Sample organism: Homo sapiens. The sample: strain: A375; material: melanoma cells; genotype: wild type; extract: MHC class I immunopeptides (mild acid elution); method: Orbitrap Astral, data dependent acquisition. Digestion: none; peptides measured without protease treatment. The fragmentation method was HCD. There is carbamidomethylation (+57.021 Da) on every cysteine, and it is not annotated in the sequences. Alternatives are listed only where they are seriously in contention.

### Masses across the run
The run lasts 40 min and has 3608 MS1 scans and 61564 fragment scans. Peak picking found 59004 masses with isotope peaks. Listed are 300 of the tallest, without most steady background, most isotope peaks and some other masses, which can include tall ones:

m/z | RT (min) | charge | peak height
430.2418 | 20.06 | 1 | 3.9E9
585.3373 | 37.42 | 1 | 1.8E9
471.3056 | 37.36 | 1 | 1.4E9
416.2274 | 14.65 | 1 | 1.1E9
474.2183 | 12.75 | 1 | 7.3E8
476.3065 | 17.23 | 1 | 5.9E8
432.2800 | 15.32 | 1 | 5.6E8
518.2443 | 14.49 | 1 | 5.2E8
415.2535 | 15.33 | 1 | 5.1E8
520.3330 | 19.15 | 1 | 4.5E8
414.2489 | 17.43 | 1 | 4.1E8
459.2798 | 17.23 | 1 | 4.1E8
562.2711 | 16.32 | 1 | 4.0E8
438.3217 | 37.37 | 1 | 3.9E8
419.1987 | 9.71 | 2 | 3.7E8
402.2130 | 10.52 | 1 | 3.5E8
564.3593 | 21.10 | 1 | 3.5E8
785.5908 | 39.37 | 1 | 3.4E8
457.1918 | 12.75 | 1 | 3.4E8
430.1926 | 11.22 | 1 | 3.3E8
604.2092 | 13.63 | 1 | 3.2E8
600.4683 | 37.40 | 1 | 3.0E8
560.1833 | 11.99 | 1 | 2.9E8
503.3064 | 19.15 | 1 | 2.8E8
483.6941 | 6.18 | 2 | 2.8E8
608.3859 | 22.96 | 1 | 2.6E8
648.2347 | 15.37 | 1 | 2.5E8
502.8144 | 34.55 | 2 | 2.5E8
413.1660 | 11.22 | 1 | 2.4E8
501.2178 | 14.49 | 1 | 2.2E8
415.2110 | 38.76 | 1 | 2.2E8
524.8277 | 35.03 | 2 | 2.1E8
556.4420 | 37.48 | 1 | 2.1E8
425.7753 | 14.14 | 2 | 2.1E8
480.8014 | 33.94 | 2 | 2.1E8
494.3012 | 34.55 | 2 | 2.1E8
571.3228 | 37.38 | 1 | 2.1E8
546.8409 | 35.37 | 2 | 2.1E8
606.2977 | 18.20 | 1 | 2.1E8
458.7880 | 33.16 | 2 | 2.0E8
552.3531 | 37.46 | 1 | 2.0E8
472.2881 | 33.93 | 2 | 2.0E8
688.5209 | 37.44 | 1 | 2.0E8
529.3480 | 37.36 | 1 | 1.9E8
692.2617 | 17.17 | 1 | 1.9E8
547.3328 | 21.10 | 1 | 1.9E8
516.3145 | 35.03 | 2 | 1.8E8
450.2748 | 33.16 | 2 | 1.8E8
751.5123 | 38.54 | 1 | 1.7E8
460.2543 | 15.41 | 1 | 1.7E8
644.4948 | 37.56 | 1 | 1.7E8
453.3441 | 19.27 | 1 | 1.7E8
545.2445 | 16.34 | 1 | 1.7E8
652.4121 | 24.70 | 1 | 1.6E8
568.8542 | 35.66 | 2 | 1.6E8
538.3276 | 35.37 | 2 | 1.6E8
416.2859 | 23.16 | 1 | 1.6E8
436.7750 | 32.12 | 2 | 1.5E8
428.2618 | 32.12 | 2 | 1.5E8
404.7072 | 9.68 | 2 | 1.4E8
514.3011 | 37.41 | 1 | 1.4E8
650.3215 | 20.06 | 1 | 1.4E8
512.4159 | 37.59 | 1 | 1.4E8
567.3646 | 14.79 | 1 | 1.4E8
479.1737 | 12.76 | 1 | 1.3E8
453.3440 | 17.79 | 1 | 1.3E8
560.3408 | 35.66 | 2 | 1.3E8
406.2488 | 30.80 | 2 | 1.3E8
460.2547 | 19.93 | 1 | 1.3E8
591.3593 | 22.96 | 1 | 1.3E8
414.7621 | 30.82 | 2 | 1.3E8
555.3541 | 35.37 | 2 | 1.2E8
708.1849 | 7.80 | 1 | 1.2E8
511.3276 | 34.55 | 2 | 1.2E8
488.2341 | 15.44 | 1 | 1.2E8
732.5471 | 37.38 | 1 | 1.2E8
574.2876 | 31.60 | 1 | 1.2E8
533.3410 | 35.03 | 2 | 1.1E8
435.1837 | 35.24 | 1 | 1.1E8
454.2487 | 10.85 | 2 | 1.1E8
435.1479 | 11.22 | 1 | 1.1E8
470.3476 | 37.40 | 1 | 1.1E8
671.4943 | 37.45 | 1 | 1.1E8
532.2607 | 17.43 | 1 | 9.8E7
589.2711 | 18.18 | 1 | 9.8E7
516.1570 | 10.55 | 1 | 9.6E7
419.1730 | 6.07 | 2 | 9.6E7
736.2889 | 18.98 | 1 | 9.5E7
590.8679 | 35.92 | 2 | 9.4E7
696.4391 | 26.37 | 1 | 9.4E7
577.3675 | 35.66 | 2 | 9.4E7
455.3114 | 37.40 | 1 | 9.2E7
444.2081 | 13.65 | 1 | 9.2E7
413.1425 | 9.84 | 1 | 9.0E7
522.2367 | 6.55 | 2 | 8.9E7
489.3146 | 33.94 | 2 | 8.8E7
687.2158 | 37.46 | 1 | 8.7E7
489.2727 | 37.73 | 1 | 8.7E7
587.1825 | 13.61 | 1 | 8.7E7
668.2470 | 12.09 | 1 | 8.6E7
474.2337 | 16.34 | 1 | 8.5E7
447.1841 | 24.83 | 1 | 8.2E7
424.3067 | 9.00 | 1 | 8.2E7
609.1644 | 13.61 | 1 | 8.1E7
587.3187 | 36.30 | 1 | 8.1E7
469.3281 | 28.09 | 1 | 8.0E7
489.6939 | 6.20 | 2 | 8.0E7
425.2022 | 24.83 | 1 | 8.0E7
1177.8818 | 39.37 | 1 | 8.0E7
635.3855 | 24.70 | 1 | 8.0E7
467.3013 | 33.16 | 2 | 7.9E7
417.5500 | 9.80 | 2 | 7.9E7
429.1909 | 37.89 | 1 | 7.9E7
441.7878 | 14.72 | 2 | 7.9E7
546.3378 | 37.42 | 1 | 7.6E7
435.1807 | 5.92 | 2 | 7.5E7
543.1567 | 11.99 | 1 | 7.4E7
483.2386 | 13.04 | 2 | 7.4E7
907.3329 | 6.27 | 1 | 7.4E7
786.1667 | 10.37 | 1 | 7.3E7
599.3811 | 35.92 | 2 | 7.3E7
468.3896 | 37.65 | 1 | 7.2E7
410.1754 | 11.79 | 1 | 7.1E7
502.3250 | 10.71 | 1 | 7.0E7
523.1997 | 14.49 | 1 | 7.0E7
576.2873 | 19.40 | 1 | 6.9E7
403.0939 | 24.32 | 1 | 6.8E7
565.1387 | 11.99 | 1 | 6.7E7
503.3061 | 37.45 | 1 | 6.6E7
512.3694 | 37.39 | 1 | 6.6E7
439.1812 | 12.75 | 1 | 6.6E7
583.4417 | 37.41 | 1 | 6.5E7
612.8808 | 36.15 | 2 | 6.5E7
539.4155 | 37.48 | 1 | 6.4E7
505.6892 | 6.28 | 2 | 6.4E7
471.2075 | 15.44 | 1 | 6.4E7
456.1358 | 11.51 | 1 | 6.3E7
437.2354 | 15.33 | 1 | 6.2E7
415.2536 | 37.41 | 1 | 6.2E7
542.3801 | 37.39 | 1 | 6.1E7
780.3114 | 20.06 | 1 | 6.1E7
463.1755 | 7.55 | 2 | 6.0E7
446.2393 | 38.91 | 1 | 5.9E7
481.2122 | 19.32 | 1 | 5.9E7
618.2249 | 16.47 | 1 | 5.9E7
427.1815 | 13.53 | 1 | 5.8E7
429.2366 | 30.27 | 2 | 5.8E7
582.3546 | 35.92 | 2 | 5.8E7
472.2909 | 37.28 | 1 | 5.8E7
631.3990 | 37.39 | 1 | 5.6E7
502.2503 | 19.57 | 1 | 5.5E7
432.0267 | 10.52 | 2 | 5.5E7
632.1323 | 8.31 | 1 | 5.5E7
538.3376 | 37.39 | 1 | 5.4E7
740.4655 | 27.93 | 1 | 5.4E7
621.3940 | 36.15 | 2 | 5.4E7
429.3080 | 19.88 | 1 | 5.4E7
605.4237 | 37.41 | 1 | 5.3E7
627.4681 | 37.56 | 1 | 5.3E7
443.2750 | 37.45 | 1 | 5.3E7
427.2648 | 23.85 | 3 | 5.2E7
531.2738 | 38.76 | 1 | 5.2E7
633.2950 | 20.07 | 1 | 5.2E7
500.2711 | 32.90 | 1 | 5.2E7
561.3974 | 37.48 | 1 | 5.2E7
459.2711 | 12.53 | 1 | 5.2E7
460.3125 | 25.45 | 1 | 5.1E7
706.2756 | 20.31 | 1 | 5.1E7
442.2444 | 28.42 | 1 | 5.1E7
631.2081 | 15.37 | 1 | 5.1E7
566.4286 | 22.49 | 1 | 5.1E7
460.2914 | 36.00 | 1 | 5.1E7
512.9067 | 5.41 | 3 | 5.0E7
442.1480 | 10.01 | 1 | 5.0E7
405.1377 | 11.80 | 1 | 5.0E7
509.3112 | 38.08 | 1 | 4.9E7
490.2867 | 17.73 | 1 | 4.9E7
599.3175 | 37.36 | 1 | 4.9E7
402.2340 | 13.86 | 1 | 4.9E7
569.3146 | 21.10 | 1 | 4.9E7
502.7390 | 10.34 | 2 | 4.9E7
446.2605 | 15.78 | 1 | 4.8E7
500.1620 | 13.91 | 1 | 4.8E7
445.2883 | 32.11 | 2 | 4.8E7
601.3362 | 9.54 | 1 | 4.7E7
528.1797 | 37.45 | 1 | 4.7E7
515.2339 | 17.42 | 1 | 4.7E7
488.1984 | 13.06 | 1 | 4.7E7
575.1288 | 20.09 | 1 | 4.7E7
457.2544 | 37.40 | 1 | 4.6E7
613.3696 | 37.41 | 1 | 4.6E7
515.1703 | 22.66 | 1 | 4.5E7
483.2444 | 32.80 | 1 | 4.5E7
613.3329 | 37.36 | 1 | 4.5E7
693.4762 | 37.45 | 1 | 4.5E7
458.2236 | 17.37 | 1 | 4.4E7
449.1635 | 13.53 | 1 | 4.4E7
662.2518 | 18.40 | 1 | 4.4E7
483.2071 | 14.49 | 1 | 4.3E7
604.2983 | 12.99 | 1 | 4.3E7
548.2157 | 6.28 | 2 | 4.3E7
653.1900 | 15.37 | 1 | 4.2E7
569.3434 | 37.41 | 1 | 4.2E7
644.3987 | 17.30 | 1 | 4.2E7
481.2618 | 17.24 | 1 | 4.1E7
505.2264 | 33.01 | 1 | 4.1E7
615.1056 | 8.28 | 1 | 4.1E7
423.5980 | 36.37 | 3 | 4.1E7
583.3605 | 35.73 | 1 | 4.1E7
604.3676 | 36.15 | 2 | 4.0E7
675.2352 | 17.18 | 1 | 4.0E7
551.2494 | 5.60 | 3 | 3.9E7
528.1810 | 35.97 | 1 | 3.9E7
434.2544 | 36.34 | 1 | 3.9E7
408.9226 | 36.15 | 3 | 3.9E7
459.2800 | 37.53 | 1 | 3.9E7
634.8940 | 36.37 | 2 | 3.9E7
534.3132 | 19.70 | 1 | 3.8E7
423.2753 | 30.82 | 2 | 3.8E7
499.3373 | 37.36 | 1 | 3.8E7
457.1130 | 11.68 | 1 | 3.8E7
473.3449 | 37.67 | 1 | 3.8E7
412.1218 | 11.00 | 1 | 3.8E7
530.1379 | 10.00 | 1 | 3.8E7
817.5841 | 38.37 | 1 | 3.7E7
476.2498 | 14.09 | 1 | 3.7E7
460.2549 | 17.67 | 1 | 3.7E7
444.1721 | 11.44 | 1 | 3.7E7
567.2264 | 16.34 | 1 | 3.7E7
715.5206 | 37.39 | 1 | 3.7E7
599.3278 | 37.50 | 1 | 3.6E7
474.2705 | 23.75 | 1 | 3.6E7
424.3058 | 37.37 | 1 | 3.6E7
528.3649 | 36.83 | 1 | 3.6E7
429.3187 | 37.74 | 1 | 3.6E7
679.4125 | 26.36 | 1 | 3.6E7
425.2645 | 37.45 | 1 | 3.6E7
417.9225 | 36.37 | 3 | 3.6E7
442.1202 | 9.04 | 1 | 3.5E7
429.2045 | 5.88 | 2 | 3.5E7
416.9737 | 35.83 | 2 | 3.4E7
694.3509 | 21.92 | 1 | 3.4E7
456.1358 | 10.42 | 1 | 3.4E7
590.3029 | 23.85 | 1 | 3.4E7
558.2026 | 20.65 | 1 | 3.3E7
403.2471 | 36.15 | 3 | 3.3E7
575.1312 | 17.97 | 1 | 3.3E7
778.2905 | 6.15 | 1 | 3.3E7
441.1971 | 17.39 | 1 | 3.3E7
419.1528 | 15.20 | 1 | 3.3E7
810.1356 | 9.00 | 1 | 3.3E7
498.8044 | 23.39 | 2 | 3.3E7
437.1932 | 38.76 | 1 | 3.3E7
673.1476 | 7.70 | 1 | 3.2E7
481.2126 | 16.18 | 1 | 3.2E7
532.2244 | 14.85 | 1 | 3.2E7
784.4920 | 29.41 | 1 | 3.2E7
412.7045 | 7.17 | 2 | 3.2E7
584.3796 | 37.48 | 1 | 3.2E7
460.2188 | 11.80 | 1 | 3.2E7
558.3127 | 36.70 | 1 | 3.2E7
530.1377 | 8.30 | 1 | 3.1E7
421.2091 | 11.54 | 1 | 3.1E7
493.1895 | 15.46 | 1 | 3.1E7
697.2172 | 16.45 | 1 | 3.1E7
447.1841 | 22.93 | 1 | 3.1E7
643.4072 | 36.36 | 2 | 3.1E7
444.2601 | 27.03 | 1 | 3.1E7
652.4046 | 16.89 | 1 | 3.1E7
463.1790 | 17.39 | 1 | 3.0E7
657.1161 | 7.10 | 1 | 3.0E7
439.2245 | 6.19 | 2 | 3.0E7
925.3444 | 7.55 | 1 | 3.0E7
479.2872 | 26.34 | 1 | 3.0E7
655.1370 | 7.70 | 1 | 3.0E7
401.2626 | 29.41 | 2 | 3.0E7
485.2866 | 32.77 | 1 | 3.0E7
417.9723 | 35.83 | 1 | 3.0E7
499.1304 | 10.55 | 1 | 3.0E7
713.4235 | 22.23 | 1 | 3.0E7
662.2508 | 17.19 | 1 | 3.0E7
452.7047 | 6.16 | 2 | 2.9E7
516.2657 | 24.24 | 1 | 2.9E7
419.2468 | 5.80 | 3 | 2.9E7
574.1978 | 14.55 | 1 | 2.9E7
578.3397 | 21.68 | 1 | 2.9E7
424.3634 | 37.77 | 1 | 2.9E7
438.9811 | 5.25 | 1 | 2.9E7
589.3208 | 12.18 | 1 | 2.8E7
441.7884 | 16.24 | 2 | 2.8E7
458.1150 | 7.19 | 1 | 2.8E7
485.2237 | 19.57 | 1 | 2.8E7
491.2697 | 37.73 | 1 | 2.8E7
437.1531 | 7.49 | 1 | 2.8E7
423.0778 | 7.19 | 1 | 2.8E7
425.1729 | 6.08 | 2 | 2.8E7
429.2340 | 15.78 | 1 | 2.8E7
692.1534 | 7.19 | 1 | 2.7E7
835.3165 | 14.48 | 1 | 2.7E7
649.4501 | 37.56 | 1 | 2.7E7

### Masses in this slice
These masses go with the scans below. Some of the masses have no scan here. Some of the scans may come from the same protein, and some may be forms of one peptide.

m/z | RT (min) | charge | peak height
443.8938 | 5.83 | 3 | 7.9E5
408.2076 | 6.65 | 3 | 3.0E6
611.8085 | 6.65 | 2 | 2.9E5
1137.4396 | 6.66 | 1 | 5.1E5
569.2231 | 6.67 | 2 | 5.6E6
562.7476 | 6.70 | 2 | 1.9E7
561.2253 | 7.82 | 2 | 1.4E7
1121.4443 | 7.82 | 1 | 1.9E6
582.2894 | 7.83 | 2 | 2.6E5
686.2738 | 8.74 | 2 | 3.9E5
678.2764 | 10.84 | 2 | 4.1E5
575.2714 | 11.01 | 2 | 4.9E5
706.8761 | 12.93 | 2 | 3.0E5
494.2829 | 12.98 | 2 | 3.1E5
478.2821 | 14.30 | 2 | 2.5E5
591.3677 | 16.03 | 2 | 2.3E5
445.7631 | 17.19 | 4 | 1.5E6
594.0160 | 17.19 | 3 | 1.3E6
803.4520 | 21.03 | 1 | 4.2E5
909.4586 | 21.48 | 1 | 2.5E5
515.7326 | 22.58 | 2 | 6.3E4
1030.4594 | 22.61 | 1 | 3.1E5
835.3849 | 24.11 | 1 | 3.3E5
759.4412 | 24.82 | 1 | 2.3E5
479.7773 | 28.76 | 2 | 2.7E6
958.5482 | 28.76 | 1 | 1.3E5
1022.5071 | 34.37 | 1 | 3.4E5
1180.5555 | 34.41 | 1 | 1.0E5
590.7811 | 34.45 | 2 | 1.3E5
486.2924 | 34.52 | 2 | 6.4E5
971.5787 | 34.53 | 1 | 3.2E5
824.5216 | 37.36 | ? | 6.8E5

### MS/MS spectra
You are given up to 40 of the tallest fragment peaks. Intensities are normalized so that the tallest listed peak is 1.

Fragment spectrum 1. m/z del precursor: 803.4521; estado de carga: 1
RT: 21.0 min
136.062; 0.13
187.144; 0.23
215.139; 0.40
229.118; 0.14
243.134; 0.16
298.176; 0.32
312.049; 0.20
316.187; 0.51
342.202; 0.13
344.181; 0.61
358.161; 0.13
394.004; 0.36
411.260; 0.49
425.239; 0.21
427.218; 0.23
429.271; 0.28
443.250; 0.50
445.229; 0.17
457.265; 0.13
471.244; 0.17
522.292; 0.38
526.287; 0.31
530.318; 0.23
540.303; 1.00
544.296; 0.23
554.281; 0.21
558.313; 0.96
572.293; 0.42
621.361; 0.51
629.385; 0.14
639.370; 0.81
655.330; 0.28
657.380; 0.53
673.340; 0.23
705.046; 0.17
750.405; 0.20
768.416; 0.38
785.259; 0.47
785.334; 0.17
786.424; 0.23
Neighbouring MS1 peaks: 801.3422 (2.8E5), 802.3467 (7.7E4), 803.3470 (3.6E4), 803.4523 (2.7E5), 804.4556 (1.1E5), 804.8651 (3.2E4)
Peptide: LTTLEVAG - probable, 95%
From: Ubiquitin-like FUBI-ribosomal protein eS30 fusion protein (FAU, P62861)
Peak identities:
a2	187.144
b2	215.139
internal-EV	229.118
internal-LE	243.134
b3	316.187
internal-LEV	342.202
internal-TLE	344.181
b4-H2O	411.260
b4	429.271
internal-TLEV	443.250
internal-TTLE	445.229
a5	530.318
b5-H2O	540.303
b5	558.313
a6	629.385
b6-H2O	639.370
b6	657.380
p-NH3	786.424

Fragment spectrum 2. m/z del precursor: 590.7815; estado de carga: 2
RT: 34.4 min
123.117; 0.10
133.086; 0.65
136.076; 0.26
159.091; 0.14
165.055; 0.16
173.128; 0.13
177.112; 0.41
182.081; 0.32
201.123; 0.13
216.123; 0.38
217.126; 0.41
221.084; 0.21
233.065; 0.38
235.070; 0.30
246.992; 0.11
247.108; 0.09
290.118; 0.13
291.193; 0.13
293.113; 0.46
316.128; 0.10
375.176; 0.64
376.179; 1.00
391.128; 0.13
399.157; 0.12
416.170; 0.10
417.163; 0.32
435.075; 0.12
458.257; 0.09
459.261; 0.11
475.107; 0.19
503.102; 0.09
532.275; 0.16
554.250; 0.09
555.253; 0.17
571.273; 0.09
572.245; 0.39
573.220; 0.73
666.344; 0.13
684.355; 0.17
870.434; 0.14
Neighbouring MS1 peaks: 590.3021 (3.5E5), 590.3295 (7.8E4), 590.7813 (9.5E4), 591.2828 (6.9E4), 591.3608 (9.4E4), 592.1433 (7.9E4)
Peptide: TVDPASLWEY - confident, 99%
From: Fascin (FSCN1, Q16658)
Peak identities:
imm Y	136.076
imm W	159.091
a2	173.128
y1	182.081
b2	201.123
y2-H2O	293.113
b6	571.273
b7-H2O	666.344
b7	684.355
b8	870.434

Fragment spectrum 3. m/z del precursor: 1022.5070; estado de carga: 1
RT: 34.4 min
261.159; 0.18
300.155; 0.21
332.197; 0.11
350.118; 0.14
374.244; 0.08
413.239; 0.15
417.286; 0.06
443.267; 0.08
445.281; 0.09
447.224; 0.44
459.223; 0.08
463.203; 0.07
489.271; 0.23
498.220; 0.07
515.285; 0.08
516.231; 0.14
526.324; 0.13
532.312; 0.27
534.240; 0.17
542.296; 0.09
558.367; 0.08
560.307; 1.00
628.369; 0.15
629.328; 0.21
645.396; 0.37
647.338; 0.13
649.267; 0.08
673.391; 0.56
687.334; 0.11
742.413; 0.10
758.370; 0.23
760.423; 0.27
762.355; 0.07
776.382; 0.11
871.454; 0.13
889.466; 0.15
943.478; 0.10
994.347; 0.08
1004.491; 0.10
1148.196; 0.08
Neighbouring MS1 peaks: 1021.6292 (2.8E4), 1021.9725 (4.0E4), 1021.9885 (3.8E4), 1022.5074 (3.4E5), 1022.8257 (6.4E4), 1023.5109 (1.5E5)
Peptide: FLLDALSED - confident, 99%
From: Calpastatin (CAST, P20810)
Peak identities:
b2	261.159
internal-LDA	300.155
y3	350.118
b3	374.244
internal-LLDA	413.239
y4	463.203
b4	489.271
y5-H2O	516.231
a5	532.312
y5	534.240
b5-H2O	542.296
b5	560.307
a6	645.396
y6	649.267
b6	673.391
b7-H2O	742.413
b7	760.423
y7	762.355
b8-H2O	871.454
b8	889.466
p-H2O	1004.491

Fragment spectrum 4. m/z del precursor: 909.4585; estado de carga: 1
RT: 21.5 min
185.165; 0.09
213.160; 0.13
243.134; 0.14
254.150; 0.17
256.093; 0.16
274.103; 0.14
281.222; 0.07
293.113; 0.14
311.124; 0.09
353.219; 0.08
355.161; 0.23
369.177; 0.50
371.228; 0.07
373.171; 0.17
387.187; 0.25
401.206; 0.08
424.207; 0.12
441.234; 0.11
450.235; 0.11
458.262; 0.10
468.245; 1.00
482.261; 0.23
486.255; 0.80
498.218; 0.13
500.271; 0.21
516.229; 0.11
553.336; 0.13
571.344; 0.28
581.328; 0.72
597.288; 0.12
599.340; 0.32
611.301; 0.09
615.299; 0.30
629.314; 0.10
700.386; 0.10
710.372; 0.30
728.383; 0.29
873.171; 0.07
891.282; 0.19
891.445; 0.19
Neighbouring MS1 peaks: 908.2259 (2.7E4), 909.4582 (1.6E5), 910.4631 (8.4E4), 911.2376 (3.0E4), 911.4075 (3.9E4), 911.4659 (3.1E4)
Peptide: VLDGTIEY - probable, 95%
From: U6 snRNA-associated Sm-like protein LSm7 (LSM7, Q9UK45)
Peak identities:
a2	185.165
b2	213.160
internal-IE	243.134
internal-DGT-H2O	256.093
internal-DGT	274.103
y2-H2O	293.113
y2	311.124
internal-LDGT	387.187
internal-GTIE	401.206
y3	424.207
a5	458.262
b5-H2O	468.245
b5	486.255
a6	571.344
b6-H2O	581.328
b6	599.340
a7	700.386
b7-H2O	710.372
b7	728.383
p-H2O	891.445

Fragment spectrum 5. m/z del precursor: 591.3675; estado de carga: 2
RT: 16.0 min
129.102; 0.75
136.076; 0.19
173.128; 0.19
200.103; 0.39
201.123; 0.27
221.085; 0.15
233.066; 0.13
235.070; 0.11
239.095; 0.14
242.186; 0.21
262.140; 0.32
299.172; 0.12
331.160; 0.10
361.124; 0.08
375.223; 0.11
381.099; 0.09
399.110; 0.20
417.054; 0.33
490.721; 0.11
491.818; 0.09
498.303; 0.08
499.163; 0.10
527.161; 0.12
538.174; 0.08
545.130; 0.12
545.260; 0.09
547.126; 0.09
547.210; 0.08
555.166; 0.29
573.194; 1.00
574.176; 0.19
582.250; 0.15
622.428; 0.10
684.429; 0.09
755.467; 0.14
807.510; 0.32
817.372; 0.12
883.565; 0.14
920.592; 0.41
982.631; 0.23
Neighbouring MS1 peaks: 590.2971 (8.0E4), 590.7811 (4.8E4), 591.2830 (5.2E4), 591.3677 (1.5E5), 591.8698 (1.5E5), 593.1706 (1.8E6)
Peptide: AQVKAPLVLKD - confident, 99%
From: Parkinson disease protein 7 (PARK7, Q99497)
Peak identities:
b2	200.103
y2	262.140
b3	299.172
y3	375.223
y9^2	491.818
b5	498.303
y6	684.429
y7	755.467
b8	807.510
y8	883.565
b9	920.592
y9	982.631

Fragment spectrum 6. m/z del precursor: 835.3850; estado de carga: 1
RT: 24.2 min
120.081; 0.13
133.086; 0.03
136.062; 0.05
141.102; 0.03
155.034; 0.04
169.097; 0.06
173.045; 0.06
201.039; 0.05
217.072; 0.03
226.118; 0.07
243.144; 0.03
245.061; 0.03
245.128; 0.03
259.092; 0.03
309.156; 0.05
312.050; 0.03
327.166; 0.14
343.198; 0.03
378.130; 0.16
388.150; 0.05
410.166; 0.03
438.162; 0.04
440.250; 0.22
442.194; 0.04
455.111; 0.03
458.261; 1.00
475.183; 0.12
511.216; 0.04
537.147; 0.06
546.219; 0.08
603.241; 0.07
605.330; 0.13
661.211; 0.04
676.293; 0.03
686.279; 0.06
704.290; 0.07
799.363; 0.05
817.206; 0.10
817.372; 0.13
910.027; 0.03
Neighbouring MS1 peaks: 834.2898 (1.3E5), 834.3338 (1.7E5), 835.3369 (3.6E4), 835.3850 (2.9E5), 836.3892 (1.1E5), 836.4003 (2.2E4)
Peptide: DDFPAGTL - confident, 99%
From: Chymotrypsinogen B2 (CTRB2, Q6GPI1) (or a close relative)
Peak identities:
imm F	120.081
internal-PA-CO	141.102
internal-PA	169.097
internal-PAG	226.118
internal-FP	245.128
internal-PAGT	327.166
y4-H2O	343.198
b3	378.130
y5-H2O	440.250
y5	458.261
b4	475.183
b5	546.219
b6	603.241
y6	605.330
a7	676.293
b7-H2O	686.279
b7	704.290
p-H2O	817.372

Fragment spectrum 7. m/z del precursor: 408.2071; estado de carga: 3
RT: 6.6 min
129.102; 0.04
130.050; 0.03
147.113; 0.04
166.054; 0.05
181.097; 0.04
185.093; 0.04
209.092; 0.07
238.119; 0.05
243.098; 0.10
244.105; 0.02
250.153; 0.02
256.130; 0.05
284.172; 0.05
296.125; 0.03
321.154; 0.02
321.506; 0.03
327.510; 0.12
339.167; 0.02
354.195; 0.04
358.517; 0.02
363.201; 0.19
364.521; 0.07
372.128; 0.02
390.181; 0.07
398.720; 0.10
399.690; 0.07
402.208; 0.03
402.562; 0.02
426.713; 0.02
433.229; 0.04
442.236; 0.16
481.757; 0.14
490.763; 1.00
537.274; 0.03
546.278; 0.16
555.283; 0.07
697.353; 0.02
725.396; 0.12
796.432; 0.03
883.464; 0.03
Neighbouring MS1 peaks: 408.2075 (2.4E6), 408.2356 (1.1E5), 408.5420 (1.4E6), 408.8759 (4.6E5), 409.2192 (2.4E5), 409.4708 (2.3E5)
Peptide: [+42.0106]-AEPSAPESKHK - confident, 99%
From: Dolichyl-diphosphooligosaccharide--protein glycosyltransferase subunit STT3B (STT3B, Q8TCJ2)
Peak identities:
y1-H2O	129.102
y1	147.113
internal-PS	185.093
internal-PSA-H2O	238.119
b2	243.098
y4^2	250.153
internal-PSA	256.130
y2	284.172
y9^3	327.510
y6-H2O^2	354.195
y6^2	363.201
y7^2	398.720
p-H2O^3	402.208
y8-H2O^2	433.229
y8^2	442.236
y9-H2O^2	481.757
y9^2	490.763
y10-H2O^2	546.278
y10^2	555.283
y6	725.396
y7	796.432
y8	883.464

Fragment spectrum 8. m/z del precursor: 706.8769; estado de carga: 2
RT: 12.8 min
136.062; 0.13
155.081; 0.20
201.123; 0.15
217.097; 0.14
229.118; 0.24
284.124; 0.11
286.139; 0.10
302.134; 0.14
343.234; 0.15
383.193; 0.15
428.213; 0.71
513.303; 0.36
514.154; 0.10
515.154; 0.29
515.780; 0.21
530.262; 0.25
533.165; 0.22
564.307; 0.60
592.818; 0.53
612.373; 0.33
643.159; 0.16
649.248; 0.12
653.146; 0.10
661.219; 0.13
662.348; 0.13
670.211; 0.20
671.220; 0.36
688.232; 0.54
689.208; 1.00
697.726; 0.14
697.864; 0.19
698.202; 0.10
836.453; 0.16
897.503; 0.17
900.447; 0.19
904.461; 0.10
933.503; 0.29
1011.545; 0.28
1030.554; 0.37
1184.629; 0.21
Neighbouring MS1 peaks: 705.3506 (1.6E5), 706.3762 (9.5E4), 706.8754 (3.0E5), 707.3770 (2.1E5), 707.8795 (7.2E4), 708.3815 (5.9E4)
Peptide: VEGPPPPPEPPKTA - confident, 99%
From: Large ribosomal subunit protein uL22m (MRPL22, Q9NWU5)
Peak identities:
a2	201.123
b2	229.118
internal-EGP	284.124
b3	286.139
b4	383.193
y5	513.303
y10^2	515.780
y11^2	564.307
y12^2	592.818
b13^2	662.348
p-H2O^2	697.864
y8	836.453
b9	900.447
y9	933.503
y10	1030.554
y12	1184.629

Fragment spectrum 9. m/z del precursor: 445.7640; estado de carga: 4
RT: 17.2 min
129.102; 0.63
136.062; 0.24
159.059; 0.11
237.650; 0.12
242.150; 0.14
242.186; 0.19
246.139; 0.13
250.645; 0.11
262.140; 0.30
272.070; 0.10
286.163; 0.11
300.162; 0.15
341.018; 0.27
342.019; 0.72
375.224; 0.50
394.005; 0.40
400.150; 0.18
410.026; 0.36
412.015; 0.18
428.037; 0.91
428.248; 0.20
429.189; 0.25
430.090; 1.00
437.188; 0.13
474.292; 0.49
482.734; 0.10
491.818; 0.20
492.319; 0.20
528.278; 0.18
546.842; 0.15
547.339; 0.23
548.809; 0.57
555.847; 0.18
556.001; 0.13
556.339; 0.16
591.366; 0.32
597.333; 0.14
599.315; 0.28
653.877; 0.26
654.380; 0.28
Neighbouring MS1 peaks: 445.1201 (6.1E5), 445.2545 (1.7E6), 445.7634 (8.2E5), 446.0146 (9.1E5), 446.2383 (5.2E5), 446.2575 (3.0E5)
Against scan 5, the neutral mass is about 598.31 Da heavier. Recurring here: scan 5's y2, y3 and y9^2.
Peptide: NGKEVAAQVKAPLVLKD - confident, 99%
From: Parkinson disease protein 7 (PARK7, Q99497)
Peak identities:
y4^2	237.650
internal-VAA	242.150
y2	262.140
y3	375.224
internal-KEVA	428.248
y4	474.292
y9^2	491.818
y9^2 isotope	492.319
b5	528.278
y10-H2O^2	546.842
y10-NH3^2	547.339
b11^2	548.809
y10^2	555.847
y16^3	556.001
y16^3 isotope	556.339
y11^2	591.366
b12^2	597.333
b6	599.315
b13^2	653.877
b13^2 isotope	654.380

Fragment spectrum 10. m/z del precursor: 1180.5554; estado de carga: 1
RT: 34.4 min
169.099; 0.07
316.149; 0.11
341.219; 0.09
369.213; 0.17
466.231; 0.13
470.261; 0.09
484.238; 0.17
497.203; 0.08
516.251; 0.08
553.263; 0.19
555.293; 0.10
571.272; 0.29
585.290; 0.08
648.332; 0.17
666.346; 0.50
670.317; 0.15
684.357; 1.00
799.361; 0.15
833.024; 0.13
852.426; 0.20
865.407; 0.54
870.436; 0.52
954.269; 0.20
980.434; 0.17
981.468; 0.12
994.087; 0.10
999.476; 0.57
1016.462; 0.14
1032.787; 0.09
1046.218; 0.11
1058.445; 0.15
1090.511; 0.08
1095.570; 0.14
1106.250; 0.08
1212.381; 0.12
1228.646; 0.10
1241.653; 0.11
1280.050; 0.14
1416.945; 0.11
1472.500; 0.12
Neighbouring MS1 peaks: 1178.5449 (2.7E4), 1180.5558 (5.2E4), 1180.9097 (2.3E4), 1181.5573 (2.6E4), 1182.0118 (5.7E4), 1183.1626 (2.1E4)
The same neutral mass as scan 2, at another charge and at about the same time. Recurring here: that scan's b6, b7 and b8.
Peptide: TVDPASLWEY - confident, 99%
From: Fascin (FSCN1, Q16658)
Peak identities:
b3	316.149
internal-PASL	369.213
b5-H2O	466.231
b5	484.238
y3	497.203
b6-H2O	553.263
internal-PASLW	555.293
b6	571.272
b7-H2O	666.346
b7	684.357
b8-H2O	852.426
y7	865.407
b8	870.436
y8	980.434
b9-H2O	981.468
b9	999.476

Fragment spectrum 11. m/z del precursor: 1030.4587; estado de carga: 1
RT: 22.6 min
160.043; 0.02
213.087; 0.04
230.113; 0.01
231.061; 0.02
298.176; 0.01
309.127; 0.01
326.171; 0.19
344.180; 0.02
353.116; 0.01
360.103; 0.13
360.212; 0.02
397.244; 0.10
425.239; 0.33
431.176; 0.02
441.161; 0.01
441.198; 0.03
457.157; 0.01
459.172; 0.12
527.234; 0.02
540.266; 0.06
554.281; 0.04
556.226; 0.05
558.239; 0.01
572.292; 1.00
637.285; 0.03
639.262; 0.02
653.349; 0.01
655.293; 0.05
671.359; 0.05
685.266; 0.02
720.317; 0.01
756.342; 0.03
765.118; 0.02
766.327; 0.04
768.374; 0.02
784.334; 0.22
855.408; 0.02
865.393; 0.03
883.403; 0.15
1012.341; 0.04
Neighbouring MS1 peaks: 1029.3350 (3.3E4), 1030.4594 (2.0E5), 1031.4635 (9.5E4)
Peptide: DDEVPDLVE - confident, 99%
From: Transcription factor BTF3 (BTF3, P20290)
Peak identities:
internal-PD	213.087
b2	231.061
internal-EVP	326.171
b3	360.103
y3	360.212
internal-VPDL	425.239
a4	431.176
b4-H2O	441.161
internal-DEVP	441.198
b4	459.172
y5-H2O	554.281
b5	556.226
y5	572.292
y6-H2O	653.349
y6	671.359
a7	756.342
b7-H2O	766.327
b7	784.334
a8	855.408
b8-H2O	865.393
b8	883.403

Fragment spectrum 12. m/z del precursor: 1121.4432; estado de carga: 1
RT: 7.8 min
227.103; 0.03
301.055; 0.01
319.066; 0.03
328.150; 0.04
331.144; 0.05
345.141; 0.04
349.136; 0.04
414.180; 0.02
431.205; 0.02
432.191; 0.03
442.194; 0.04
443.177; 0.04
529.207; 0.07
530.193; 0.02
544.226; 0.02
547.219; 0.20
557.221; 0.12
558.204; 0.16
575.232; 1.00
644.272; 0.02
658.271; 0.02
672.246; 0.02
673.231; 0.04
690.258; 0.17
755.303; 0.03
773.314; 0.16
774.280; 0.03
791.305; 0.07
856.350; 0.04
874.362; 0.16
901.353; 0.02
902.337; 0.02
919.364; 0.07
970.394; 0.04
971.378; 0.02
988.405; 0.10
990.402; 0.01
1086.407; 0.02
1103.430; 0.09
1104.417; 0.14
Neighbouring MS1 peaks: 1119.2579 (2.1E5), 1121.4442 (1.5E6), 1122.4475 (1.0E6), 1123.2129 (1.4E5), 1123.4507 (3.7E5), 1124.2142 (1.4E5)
Peptide: MAQTDPETND - confident, 99%
From: Chromatin target of PRMT1 protein (CHTOP, Q9Y3Y2)
Peak identities:
internal-PE	227.103
internal-PET	328.150
b3	331.144
internal-QTD	345.141
y3	349.136
b4	432.191
internal-QTDP	442.194
internal-TDPE	443.177
b5-H2O	529.207
b5-NH3	530.193
b5	547.219
y5-H2O	557.221
y5-NH3	558.204
y5	575.232
b6	644.272
y6-H2O	672.246
y6-NH3	673.231
y6	690.258
b7-H2O	755.303
b7	773.314
y7-NH3	774.280
y7	791.305
b8-H2O	856.350
b8	874.362
y8-H2O	901.353
y8-NH3	902.337
y8	919.364
b9-H2O	970.394
b9-NH3	971.378
b9	988.405
y9	990.402
p-H2O	1103.430
p-NH3	1104.417

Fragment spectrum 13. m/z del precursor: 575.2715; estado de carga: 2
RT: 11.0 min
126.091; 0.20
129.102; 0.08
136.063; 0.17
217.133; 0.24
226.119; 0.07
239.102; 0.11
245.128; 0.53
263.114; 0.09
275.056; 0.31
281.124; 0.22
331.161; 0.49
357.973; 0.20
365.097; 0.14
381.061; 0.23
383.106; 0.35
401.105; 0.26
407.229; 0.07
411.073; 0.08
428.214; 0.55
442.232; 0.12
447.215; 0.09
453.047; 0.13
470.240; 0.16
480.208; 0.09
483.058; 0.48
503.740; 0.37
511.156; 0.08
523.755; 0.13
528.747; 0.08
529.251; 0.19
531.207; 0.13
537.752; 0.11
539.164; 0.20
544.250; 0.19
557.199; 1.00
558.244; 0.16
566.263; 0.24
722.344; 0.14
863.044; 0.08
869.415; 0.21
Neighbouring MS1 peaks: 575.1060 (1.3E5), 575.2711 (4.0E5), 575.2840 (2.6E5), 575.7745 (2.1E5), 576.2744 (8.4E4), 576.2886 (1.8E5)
Peptide: [+42.0106]-THFNKGPSYG - confident, 99%
From: Calponin-3 (CNN3, Q15417)
Peak identities:
y2	239.102
b2-H2O	263.114
b2	281.124
b8-H2O^2	447.215
y5	480.208
y9^2	503.740
b9-H2O^2	528.747
b9^2	537.752
p-H2O^2	566.263
y7	722.344
y8	869.415

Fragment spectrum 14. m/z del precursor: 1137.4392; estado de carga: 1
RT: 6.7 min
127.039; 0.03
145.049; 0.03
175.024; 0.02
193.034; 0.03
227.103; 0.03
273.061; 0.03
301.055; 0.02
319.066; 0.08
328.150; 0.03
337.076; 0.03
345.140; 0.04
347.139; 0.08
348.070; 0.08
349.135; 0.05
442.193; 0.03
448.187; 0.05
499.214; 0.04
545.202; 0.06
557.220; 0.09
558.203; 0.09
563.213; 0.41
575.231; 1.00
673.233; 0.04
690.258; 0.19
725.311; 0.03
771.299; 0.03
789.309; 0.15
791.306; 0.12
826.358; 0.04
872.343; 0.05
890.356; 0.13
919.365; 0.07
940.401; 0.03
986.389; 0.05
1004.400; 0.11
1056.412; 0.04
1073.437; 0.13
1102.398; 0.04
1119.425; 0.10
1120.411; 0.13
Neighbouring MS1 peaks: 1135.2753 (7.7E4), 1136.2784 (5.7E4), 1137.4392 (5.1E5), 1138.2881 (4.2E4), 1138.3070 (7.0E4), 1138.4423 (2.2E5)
Compared with scan 12, the neutral mass is about 16.00 Da heavier. The peaks in common include that scan's y3, y5, y6, y7 and y8. Shifted by that mass: that scan's b3 to 347.139, b4 to 448.187, b5 to 563.213, b7 to 789.309, b8 to 890.356.
Peptide: M[+15.9949]AQTDPETND - confident, 99%
From: Chromatin target of PRMT1 protein (CHTOP, Q9Y3Y2)
Peak identities:
internal-PE	227.103
internal-PET	328.150
internal-QTD	345.140
b3	347.139
y3	349.135
internal-QTDP	442.193
b4	448.187
b5-CH4SO	499.214
b5-H2O	545.202
y5-H2O	557.220
y5-NH3	558.203
b5	563.213
y5	575.231
y6-NH3	673.233
y6	690.258
b7-CH4SO	725.311
b7-H2O	771.299
b7	789.309
y7	791.306
b8-CH4SO	826.358
b8-H2O	872.343
b8	890.356
y8	919.365
b9-CH4SO	940.401
b9-H2O	986.389
b9	1004.400
p-CH4SO	1073.437
p-H2O	1119.425
p-NH3	1120.411

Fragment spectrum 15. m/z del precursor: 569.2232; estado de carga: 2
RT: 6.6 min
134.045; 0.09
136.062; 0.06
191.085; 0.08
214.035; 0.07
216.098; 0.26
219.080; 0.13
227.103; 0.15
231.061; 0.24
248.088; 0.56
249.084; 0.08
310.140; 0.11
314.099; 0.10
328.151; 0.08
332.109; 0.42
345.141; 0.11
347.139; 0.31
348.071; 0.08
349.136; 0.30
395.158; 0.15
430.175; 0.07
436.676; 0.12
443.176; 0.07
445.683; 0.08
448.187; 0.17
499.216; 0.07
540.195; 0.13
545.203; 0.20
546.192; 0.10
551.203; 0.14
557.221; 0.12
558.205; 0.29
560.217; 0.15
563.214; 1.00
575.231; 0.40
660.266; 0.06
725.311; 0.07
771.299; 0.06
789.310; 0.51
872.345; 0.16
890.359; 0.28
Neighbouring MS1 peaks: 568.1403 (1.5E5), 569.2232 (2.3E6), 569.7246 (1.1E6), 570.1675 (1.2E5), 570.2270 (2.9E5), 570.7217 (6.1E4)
The same neutral mass as scan 14, in a different charge state and at about the same time. Recurring here: scan 14's b3, b4, b5, b7, b8, y3 and y5.
Peptide: M[+15.9949]AQTDPETND - confident, 99%
From: Chromatin target of PRMT1 protein (CHTOP, Q9Y3Y2)
Peak identities:
y1	134.045
a2	191.085
internal-TN	216.098
b2	219.080
internal-PE	227.103
y2-NH3	231.061
y2	248.088
internal-PET-H2O	310.140
internal-PET	328.151
y3-NH3	332.109
internal-QTD	345.141
b3	347.139
y3	349.136
b4-H2O	430.175
internal-TDPE	443.176
b4	448.187
b5-CH4SO	499.216
b5-H2O	545.203
b5-NH3	546.192
y5-H2O	557.221
y5-NH3	558.205
p-H2O^2	560.217
b5	563.214
y5	575.231
b6	660.266
b7-CH4SO	725.311
b7-H2O	771.299
b7	789.310
b8-H2O	872.345
b8	890.359

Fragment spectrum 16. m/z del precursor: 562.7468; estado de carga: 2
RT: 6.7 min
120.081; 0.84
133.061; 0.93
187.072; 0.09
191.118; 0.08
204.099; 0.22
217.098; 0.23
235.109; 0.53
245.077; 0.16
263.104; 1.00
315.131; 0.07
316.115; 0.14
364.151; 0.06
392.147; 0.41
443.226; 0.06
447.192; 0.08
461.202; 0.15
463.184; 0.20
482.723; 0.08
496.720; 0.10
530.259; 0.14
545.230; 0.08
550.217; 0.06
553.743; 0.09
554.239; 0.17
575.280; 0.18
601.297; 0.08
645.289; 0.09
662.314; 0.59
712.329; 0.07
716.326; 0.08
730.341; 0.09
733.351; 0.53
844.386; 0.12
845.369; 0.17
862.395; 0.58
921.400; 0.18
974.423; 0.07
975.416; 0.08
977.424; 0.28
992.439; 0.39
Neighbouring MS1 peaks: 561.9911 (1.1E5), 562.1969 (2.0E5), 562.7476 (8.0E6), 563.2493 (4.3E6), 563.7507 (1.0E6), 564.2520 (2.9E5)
Peptide: FDEASKNEAN - confident, 99%
From: Transcription factor BTF3 (BTF3, P20290) (or a close relative)
Peak identities:
imm F	120.081
y1	133.061
y2-NH3	187.072
y2	204.099
a2	235.109
internal-DE	245.077
b2	263.104
y3-H2O	315.131
y3-NH3	316.115
a3	364.151
b3	392.147
internal-KNEA	443.226
b8^2	461.202
b4	463.184
b9^2	496.720
b5	550.217
p-H2O^2	553.743
p-NH3^2	554.239
y5	575.280
y6-NH3	645.289
y6	662.314
y7-NH3	716.326
y7	733.351
y8-H2O	844.386
y8-NH3	845.369
y8	862.395
b8	921.400
b9-H2O	974.423
b9-NH3	975.416
y9	977.424
b9	992.439

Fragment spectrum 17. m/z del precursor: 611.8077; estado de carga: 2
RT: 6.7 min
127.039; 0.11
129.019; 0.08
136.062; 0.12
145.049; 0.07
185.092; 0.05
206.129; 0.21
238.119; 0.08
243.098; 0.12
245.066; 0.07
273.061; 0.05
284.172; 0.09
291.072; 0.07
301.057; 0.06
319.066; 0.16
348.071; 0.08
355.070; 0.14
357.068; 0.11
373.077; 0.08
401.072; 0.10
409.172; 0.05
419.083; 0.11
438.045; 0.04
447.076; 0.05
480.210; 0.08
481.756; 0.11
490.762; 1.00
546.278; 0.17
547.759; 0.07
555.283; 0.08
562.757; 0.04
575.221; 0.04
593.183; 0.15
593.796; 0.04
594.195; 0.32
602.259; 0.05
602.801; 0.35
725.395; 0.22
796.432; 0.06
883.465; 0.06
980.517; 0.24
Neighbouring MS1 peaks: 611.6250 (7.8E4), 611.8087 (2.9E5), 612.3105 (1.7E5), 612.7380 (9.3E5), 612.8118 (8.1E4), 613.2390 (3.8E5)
Same neutral mass as scan 7, at another charge and at about the same time. Recurring here: scan 7's b2, y2, y6, y7, y8, y9^2 and y10^2.
Peptide: [+42.0106]-AEPSAPESKHK - confident, 99%
From: Dolichyl-diphosphooligosaccharide--protein glycosyltransferase subunit STT3B (STT3B, Q8TCJ2)
Peak identities:
internal-PS	185.092
b2	243.098
y2	284.172
b4-H2O	409.172
b5-H2O	480.210
y9-H2O^2	481.756
y9^2	490.762
y10-H2O^2	546.278
y10^2	555.283
p-H2O^2	602.801
y6	725.395
y7	796.432
y8	883.465
y9	980.517

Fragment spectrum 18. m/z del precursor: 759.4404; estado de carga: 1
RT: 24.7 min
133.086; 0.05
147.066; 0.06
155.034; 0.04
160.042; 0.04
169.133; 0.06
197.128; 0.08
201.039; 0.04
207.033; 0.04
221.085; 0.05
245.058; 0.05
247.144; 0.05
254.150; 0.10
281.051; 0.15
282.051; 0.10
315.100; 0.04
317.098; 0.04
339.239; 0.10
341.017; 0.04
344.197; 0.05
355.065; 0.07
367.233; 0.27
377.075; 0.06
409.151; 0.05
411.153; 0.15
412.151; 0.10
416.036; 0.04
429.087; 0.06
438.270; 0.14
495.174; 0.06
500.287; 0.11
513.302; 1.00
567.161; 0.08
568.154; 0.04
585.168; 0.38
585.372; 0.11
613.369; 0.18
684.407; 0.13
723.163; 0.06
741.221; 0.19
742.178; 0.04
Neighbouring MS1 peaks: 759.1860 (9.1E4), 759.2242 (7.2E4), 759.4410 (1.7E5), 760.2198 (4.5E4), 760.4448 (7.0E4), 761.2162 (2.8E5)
Peptide: FVPVGIAG - confident, 99%
From: HIG1 domain family member 1A, mitochondrial (HIGD1A, Q9Y241)
Peak identities:
b2	247.144
internal-PVG	254.150
b3	344.197
internal-PVGI	367.233
internal-PVGIA	438.270
b5	500.287
y6	513.302
a6	585.372
b6	613.369
b7	684.407

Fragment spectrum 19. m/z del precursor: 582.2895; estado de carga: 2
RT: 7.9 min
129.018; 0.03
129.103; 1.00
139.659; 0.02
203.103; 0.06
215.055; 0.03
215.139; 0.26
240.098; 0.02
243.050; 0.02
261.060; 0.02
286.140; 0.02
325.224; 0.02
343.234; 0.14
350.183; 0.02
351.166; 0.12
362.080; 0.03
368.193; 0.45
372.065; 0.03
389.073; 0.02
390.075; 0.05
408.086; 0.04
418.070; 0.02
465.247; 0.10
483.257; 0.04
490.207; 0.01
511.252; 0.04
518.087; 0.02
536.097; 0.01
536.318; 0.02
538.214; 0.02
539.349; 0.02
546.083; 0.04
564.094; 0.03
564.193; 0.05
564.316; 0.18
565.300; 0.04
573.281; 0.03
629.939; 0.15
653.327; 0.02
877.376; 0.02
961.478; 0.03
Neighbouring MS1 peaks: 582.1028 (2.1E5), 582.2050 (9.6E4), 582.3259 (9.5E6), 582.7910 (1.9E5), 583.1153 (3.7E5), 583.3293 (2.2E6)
Peptide: PKESPNPPNPS - possible, 60%
From: Large ribosomal subunit protein mL66 (MRPS18A, Q9NVS2), if the peptide is right
Peak identities:
y2	203.103
y5	511.252
p-H2O^2	573.281
b6	653.327
b9	961.478

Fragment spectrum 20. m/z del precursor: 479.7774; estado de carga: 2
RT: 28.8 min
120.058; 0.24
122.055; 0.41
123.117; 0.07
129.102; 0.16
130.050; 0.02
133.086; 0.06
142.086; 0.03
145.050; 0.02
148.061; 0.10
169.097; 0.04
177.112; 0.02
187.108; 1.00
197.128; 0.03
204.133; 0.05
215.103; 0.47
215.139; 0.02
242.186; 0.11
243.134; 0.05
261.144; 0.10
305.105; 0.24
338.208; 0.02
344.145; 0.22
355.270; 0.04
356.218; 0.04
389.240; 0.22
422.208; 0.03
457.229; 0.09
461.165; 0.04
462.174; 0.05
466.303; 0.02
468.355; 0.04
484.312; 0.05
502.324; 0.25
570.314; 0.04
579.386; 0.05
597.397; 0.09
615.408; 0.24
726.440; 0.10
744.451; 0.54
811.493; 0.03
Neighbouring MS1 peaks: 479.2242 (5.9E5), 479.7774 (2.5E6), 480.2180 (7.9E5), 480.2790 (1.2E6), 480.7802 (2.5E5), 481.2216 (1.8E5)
Peptide: DVELLKLE - confident, 99%
From: Peptidyl-prolyl cis-trans isomerase FKBP1A (FKBP1A, P62942) (or a close relative)
Peak identities:
y1-H2O	130.050
y1	148.061
a2	187.108
b2	215.103
internal-LK	242.186
y2-H2O	243.134
y2	261.144
internal-ELL-H2O	338.208
b3	344.145
internal-LLK	355.270
internal-ELL	356.218
y3	389.240
b4	457.229
internal-LLKL	468.355
y4-H2O	484.312
y4	502.324
b5	570.314
y5-H2O	597.397
y5	615.408
y6-H2O	726.440
y6	744.451
b7	811.493

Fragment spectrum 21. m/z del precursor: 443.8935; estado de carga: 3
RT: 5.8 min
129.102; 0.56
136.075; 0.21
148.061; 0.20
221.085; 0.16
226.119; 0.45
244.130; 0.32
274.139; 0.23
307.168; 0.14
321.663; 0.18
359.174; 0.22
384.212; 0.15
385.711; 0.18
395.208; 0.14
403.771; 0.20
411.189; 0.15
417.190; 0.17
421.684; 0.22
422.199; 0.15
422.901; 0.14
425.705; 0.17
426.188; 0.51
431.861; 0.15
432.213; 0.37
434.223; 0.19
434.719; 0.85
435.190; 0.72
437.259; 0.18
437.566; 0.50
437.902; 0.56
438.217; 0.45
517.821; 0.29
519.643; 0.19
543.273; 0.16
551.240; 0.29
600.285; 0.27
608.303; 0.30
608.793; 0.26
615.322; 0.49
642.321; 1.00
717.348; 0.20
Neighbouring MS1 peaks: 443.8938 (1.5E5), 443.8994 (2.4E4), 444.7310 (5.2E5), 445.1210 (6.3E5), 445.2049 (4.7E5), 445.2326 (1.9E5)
Peptide: IQKNEPTKENE - unlikely, 25%
From: Heme-binding protein 2 (HEBP2, Q9Y5Z4), if the peptide is right
Peak identities:
y1	148.061
b5^2	307.168
y6^2	359.174
p-NH3^3	438.217
y10-NH3^2	600.285
y10^2	608.793
y6	717.348

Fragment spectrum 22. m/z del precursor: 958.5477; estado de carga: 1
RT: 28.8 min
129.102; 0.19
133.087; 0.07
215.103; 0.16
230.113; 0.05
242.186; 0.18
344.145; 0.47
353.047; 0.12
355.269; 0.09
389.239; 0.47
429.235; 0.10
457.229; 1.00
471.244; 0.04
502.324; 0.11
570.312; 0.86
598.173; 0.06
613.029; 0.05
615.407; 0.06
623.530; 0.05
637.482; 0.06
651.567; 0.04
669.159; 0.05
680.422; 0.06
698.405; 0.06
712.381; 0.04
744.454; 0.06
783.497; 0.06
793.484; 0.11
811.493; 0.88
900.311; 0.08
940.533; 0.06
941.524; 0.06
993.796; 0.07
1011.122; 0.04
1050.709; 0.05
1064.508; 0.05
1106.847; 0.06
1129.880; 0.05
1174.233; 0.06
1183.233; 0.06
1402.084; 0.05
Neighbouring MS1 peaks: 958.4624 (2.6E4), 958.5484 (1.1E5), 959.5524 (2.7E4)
Same neutral mass as scan 20, at another charge and at about the same time. The peaks in common include scan 20's b3, b4, b5, b7, y3, y4, y5 and y6.
Peptide: DVELLKLE - confident, 99%
From: Peptidyl-prolyl cis-trans isomerase FKBP1A (FKBP1A, P62942) (or a close relative)
Peak identities:
b2	215.103
internal-LK	242.186
b3	344.145
internal-LLK	355.269
y3	389.239
a4	429.235
b4	457.229
y4	502.324
b5	570.312
y5	615.407
b6	698.405
y6	744.454
a7	783.497
b7-H2O	793.484
b7	811.493
p-H2O	940.533
p-NH3	941.524

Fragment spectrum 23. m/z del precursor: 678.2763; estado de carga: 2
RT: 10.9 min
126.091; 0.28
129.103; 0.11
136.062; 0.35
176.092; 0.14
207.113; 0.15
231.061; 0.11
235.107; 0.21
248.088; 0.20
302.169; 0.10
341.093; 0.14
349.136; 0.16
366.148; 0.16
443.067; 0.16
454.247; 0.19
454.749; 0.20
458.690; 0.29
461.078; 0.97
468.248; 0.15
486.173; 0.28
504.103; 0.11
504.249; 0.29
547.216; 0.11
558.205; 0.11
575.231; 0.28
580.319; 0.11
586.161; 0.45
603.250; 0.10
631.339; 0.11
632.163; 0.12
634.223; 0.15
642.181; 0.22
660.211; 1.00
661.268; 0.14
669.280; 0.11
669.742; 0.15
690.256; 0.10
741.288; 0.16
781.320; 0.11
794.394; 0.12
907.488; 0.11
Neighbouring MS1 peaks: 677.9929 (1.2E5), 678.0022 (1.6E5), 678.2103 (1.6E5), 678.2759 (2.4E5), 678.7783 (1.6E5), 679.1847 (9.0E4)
Against scan 12, the neutral mass is about 234.10 Da heavier. The peaks in common include that scan's y3, y5 and y6. Shifted by that mass: scan 12's b5 to 781.320 (b7 here).
Peptide: AYMAQTDPETND - confident, 99%
From: Chromatin target of PRMT1 protein (CHTOP, Q9Y3Y2)
Peak identities:
a2	207.113
y2-NH3	231.061
b2	235.107
y2	248.088
y3	349.136
b3	366.148
y5-NH3	558.205
y5	575.231
y6	690.256
b7	781.320

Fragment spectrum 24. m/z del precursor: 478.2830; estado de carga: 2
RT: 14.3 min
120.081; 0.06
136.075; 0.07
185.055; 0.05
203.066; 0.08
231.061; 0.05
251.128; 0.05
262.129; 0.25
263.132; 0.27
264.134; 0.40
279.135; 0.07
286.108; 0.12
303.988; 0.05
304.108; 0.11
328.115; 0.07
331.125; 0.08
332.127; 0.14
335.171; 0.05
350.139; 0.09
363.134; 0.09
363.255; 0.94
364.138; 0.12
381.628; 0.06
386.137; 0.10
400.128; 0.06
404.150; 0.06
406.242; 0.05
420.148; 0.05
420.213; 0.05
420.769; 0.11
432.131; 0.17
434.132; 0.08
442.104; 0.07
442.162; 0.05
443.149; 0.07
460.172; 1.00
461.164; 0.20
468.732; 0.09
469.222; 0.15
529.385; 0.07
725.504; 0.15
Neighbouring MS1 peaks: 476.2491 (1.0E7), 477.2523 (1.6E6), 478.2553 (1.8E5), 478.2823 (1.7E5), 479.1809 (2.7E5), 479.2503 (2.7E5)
Peptide: DDPVIRKL - confident, 98%
From: Eukaryotic translation initiation factor 3 subunit D (EIF3D, O15371)
Peak identities:
a2	203.066
b2	231.061
b3	328.115
y6^2	363.255
y7^2	420.769
y4	529.385
y6	725.504

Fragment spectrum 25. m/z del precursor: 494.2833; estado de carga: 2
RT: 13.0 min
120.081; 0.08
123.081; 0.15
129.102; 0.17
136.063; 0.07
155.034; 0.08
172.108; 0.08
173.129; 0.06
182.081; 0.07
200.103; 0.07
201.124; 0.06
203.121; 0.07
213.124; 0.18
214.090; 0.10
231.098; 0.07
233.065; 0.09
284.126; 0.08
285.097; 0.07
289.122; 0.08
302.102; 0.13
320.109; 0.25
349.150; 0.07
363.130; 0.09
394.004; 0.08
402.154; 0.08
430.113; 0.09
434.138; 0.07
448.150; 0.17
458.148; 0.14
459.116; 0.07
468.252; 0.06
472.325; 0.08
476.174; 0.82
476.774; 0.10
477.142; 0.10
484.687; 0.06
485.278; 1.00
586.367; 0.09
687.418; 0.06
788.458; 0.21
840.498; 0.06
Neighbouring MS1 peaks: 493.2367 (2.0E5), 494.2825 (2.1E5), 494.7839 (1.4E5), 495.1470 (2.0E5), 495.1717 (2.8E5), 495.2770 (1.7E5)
Peptide: QATTNARIL - confident, 99%
From: Urocortin-2 (UCN2, Q96RP3)
Peak identities:
a2	172.108
b2	200.103
b3-NH3	284.126
y4	472.325
p-H2O^2	485.278
y5	586.367
y6	687.418
y7	788.458

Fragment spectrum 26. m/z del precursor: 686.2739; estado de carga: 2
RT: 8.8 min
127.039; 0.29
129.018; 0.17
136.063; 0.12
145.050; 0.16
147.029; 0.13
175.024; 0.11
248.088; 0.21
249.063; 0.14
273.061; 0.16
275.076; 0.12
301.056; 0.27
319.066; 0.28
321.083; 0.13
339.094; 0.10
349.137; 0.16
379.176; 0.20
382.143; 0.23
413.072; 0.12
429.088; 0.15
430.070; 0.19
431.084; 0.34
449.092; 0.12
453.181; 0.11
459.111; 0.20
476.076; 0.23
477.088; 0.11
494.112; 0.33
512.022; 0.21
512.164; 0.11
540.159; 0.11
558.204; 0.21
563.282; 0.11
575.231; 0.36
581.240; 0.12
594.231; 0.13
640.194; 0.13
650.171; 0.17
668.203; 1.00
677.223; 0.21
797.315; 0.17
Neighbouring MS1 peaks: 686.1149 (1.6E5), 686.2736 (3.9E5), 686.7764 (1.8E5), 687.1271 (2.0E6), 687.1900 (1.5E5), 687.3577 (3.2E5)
Compared with scan 23, this peptide measures about 16.00 Da heavier. Shared peaks include scan 23's y2, y3 and y5. Moved by the same mass: that scan's b3 to 382.143, b7 to 797.315.
Peptide: AYM[+15.9949]AQTDPETND - confident, 99%
From: Chromatin target of PRMT1 protein (CHTOP, Q9Y3Y2)
Peak identities:
y2	248.088
y3	349.137
b3	382.143
b4	453.181
y5-NH3	558.204
y5	575.231
b5	581.240
b7	797.315

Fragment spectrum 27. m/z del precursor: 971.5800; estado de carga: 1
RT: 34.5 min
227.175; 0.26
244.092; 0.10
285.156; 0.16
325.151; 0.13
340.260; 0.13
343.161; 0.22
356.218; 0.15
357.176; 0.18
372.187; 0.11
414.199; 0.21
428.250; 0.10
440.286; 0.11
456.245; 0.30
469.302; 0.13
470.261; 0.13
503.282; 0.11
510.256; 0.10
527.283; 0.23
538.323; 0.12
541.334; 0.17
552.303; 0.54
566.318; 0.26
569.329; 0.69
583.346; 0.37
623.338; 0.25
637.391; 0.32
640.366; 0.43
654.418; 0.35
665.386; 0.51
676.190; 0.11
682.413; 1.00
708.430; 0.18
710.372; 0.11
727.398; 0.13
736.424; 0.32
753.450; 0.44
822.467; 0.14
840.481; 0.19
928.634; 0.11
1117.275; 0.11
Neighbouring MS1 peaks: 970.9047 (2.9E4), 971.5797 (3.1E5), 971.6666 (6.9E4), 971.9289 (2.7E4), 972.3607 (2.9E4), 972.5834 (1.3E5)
Peptide: LLIENVASL - confident, 99%
From: Glutathione peroxidase 1 (GPX1, P07203)
Peak identities:
b2	227.175
internal-EN	244.092
internal-NVA	285.156
internal-ENV-H2O	325.151
b3	340.260
internal-ENV	343.161
internal-LIE	356.218
internal-IEN	357.176
internal-NVAS	372.187
internal-ENVA	414.199
internal-IENV	456.245
b4	469.302
internal-LIEN	470.261
y5	503.282
b5-NH3	566.318
b5	583.346
a6	654.418
b6-NH3	665.386
b6	682.413
y7-H2O	727.398
b7-NH3	736.424
b7	753.450
b8-H2O	822.467
b8	840.481

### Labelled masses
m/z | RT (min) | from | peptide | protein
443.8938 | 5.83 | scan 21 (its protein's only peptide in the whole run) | IQKNEPTKENE (only a guess) | HEBP2, if the peptide is right (rests on one peptide)
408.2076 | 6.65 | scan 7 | [+42.0106]-AEPSAPESKHK | STT3B
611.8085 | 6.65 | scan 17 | [+42.0106]-AEPSAPESKHK | STT3B
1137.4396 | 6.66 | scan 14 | M[+15.9949]AQTDPETND | CHTOP
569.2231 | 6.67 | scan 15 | M[+15.9949]AQTDPETND | CHTOP
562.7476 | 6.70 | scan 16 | FDEASKNEAN | BTF3 (or a close relative)
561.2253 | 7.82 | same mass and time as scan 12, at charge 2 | MAQTDPETND | CHTOP
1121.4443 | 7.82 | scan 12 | MAQTDPETND | CHTOP
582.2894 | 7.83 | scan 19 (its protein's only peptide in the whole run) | PKESPNPPNPS (uncertain) | MRPS18A, if the peptide is right (rests on one peptide)
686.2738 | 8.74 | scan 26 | AYM[+15.9949]AQTDPETND | CHTOP
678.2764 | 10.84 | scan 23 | AYMAQTDPETND | CHTOP
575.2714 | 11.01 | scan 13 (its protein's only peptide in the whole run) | [+42.0106]-THFNKGPSYG | CNN3 (rests on one peptide)
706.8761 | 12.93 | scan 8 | VEGPPPPPEPPKTA | MRPL22
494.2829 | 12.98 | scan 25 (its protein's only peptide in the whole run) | QATTNARIL | UCN2 (rests on one peptide)
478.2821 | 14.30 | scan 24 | DDPVIRKL | EIF3D
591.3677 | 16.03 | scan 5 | AQVKAPLVLKD | PARK7
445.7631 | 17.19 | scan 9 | NGKEVAAQVKAPLVLKD | PARK7
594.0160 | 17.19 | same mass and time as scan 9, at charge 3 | NGKEVAAQVKAPLVLKD | PARK7
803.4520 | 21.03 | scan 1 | LTTLEVAG | FAU
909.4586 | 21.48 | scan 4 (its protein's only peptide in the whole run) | VLDGTIEY | LSM7 (rests on one peptide)
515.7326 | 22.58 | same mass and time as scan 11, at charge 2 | DDEVPDLVE | BTF3
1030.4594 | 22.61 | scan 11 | DDEVPDLVE | BTF3
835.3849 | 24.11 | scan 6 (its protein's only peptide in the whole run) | DDFPAGTL | CTRB2 (or a close relative) (rests on one peptide)
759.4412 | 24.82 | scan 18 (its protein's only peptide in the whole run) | FVPVGIAG | HIGD1A (rests on one peptide)
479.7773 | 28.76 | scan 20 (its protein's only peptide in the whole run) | DVELLKLE | FKBP1A (or a close relative) (rests on one peptide)
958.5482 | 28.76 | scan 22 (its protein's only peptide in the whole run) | DVELLKLE | FKBP1A (or a close relative) (rests on one peptide)
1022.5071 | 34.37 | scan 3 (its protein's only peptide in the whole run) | FLLDALSED | CAST (rests on one peptide)
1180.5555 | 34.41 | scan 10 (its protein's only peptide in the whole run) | TVDPASLWEY | FSCN1 (rests on one peptide)
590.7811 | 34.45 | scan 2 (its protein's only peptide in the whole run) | TVDPASLWEY | FSCN1 (rests on one peptide)
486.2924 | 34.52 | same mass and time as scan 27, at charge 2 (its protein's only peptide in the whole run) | LLIENVASL | GPX1 (rests on one peptide)
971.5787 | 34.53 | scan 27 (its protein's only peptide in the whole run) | LLIENVASL | GPX1 (rests on one peptide)
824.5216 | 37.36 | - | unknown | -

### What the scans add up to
- Scans 5 and 9: 2 peptides of Parkinson disease protein 7 (PARK7, Q99497). These scans cover residues 173-189 of its 189 residues.
- Scans 11 and 16: 2 peptides of Transcription factor BTF3 (BTF3, P20290). These scans cover residues 187-195 and 197-206 of its 206 residues. 1 of the peptides could also come from a close relative.
- Scans 12, 14, 15, 23 and 26: 2 peptides of Chromatin target of PRMT1 protein (CHTOP, Q9Y3Y2). These scans cover residues 237-248 of its 248 residues.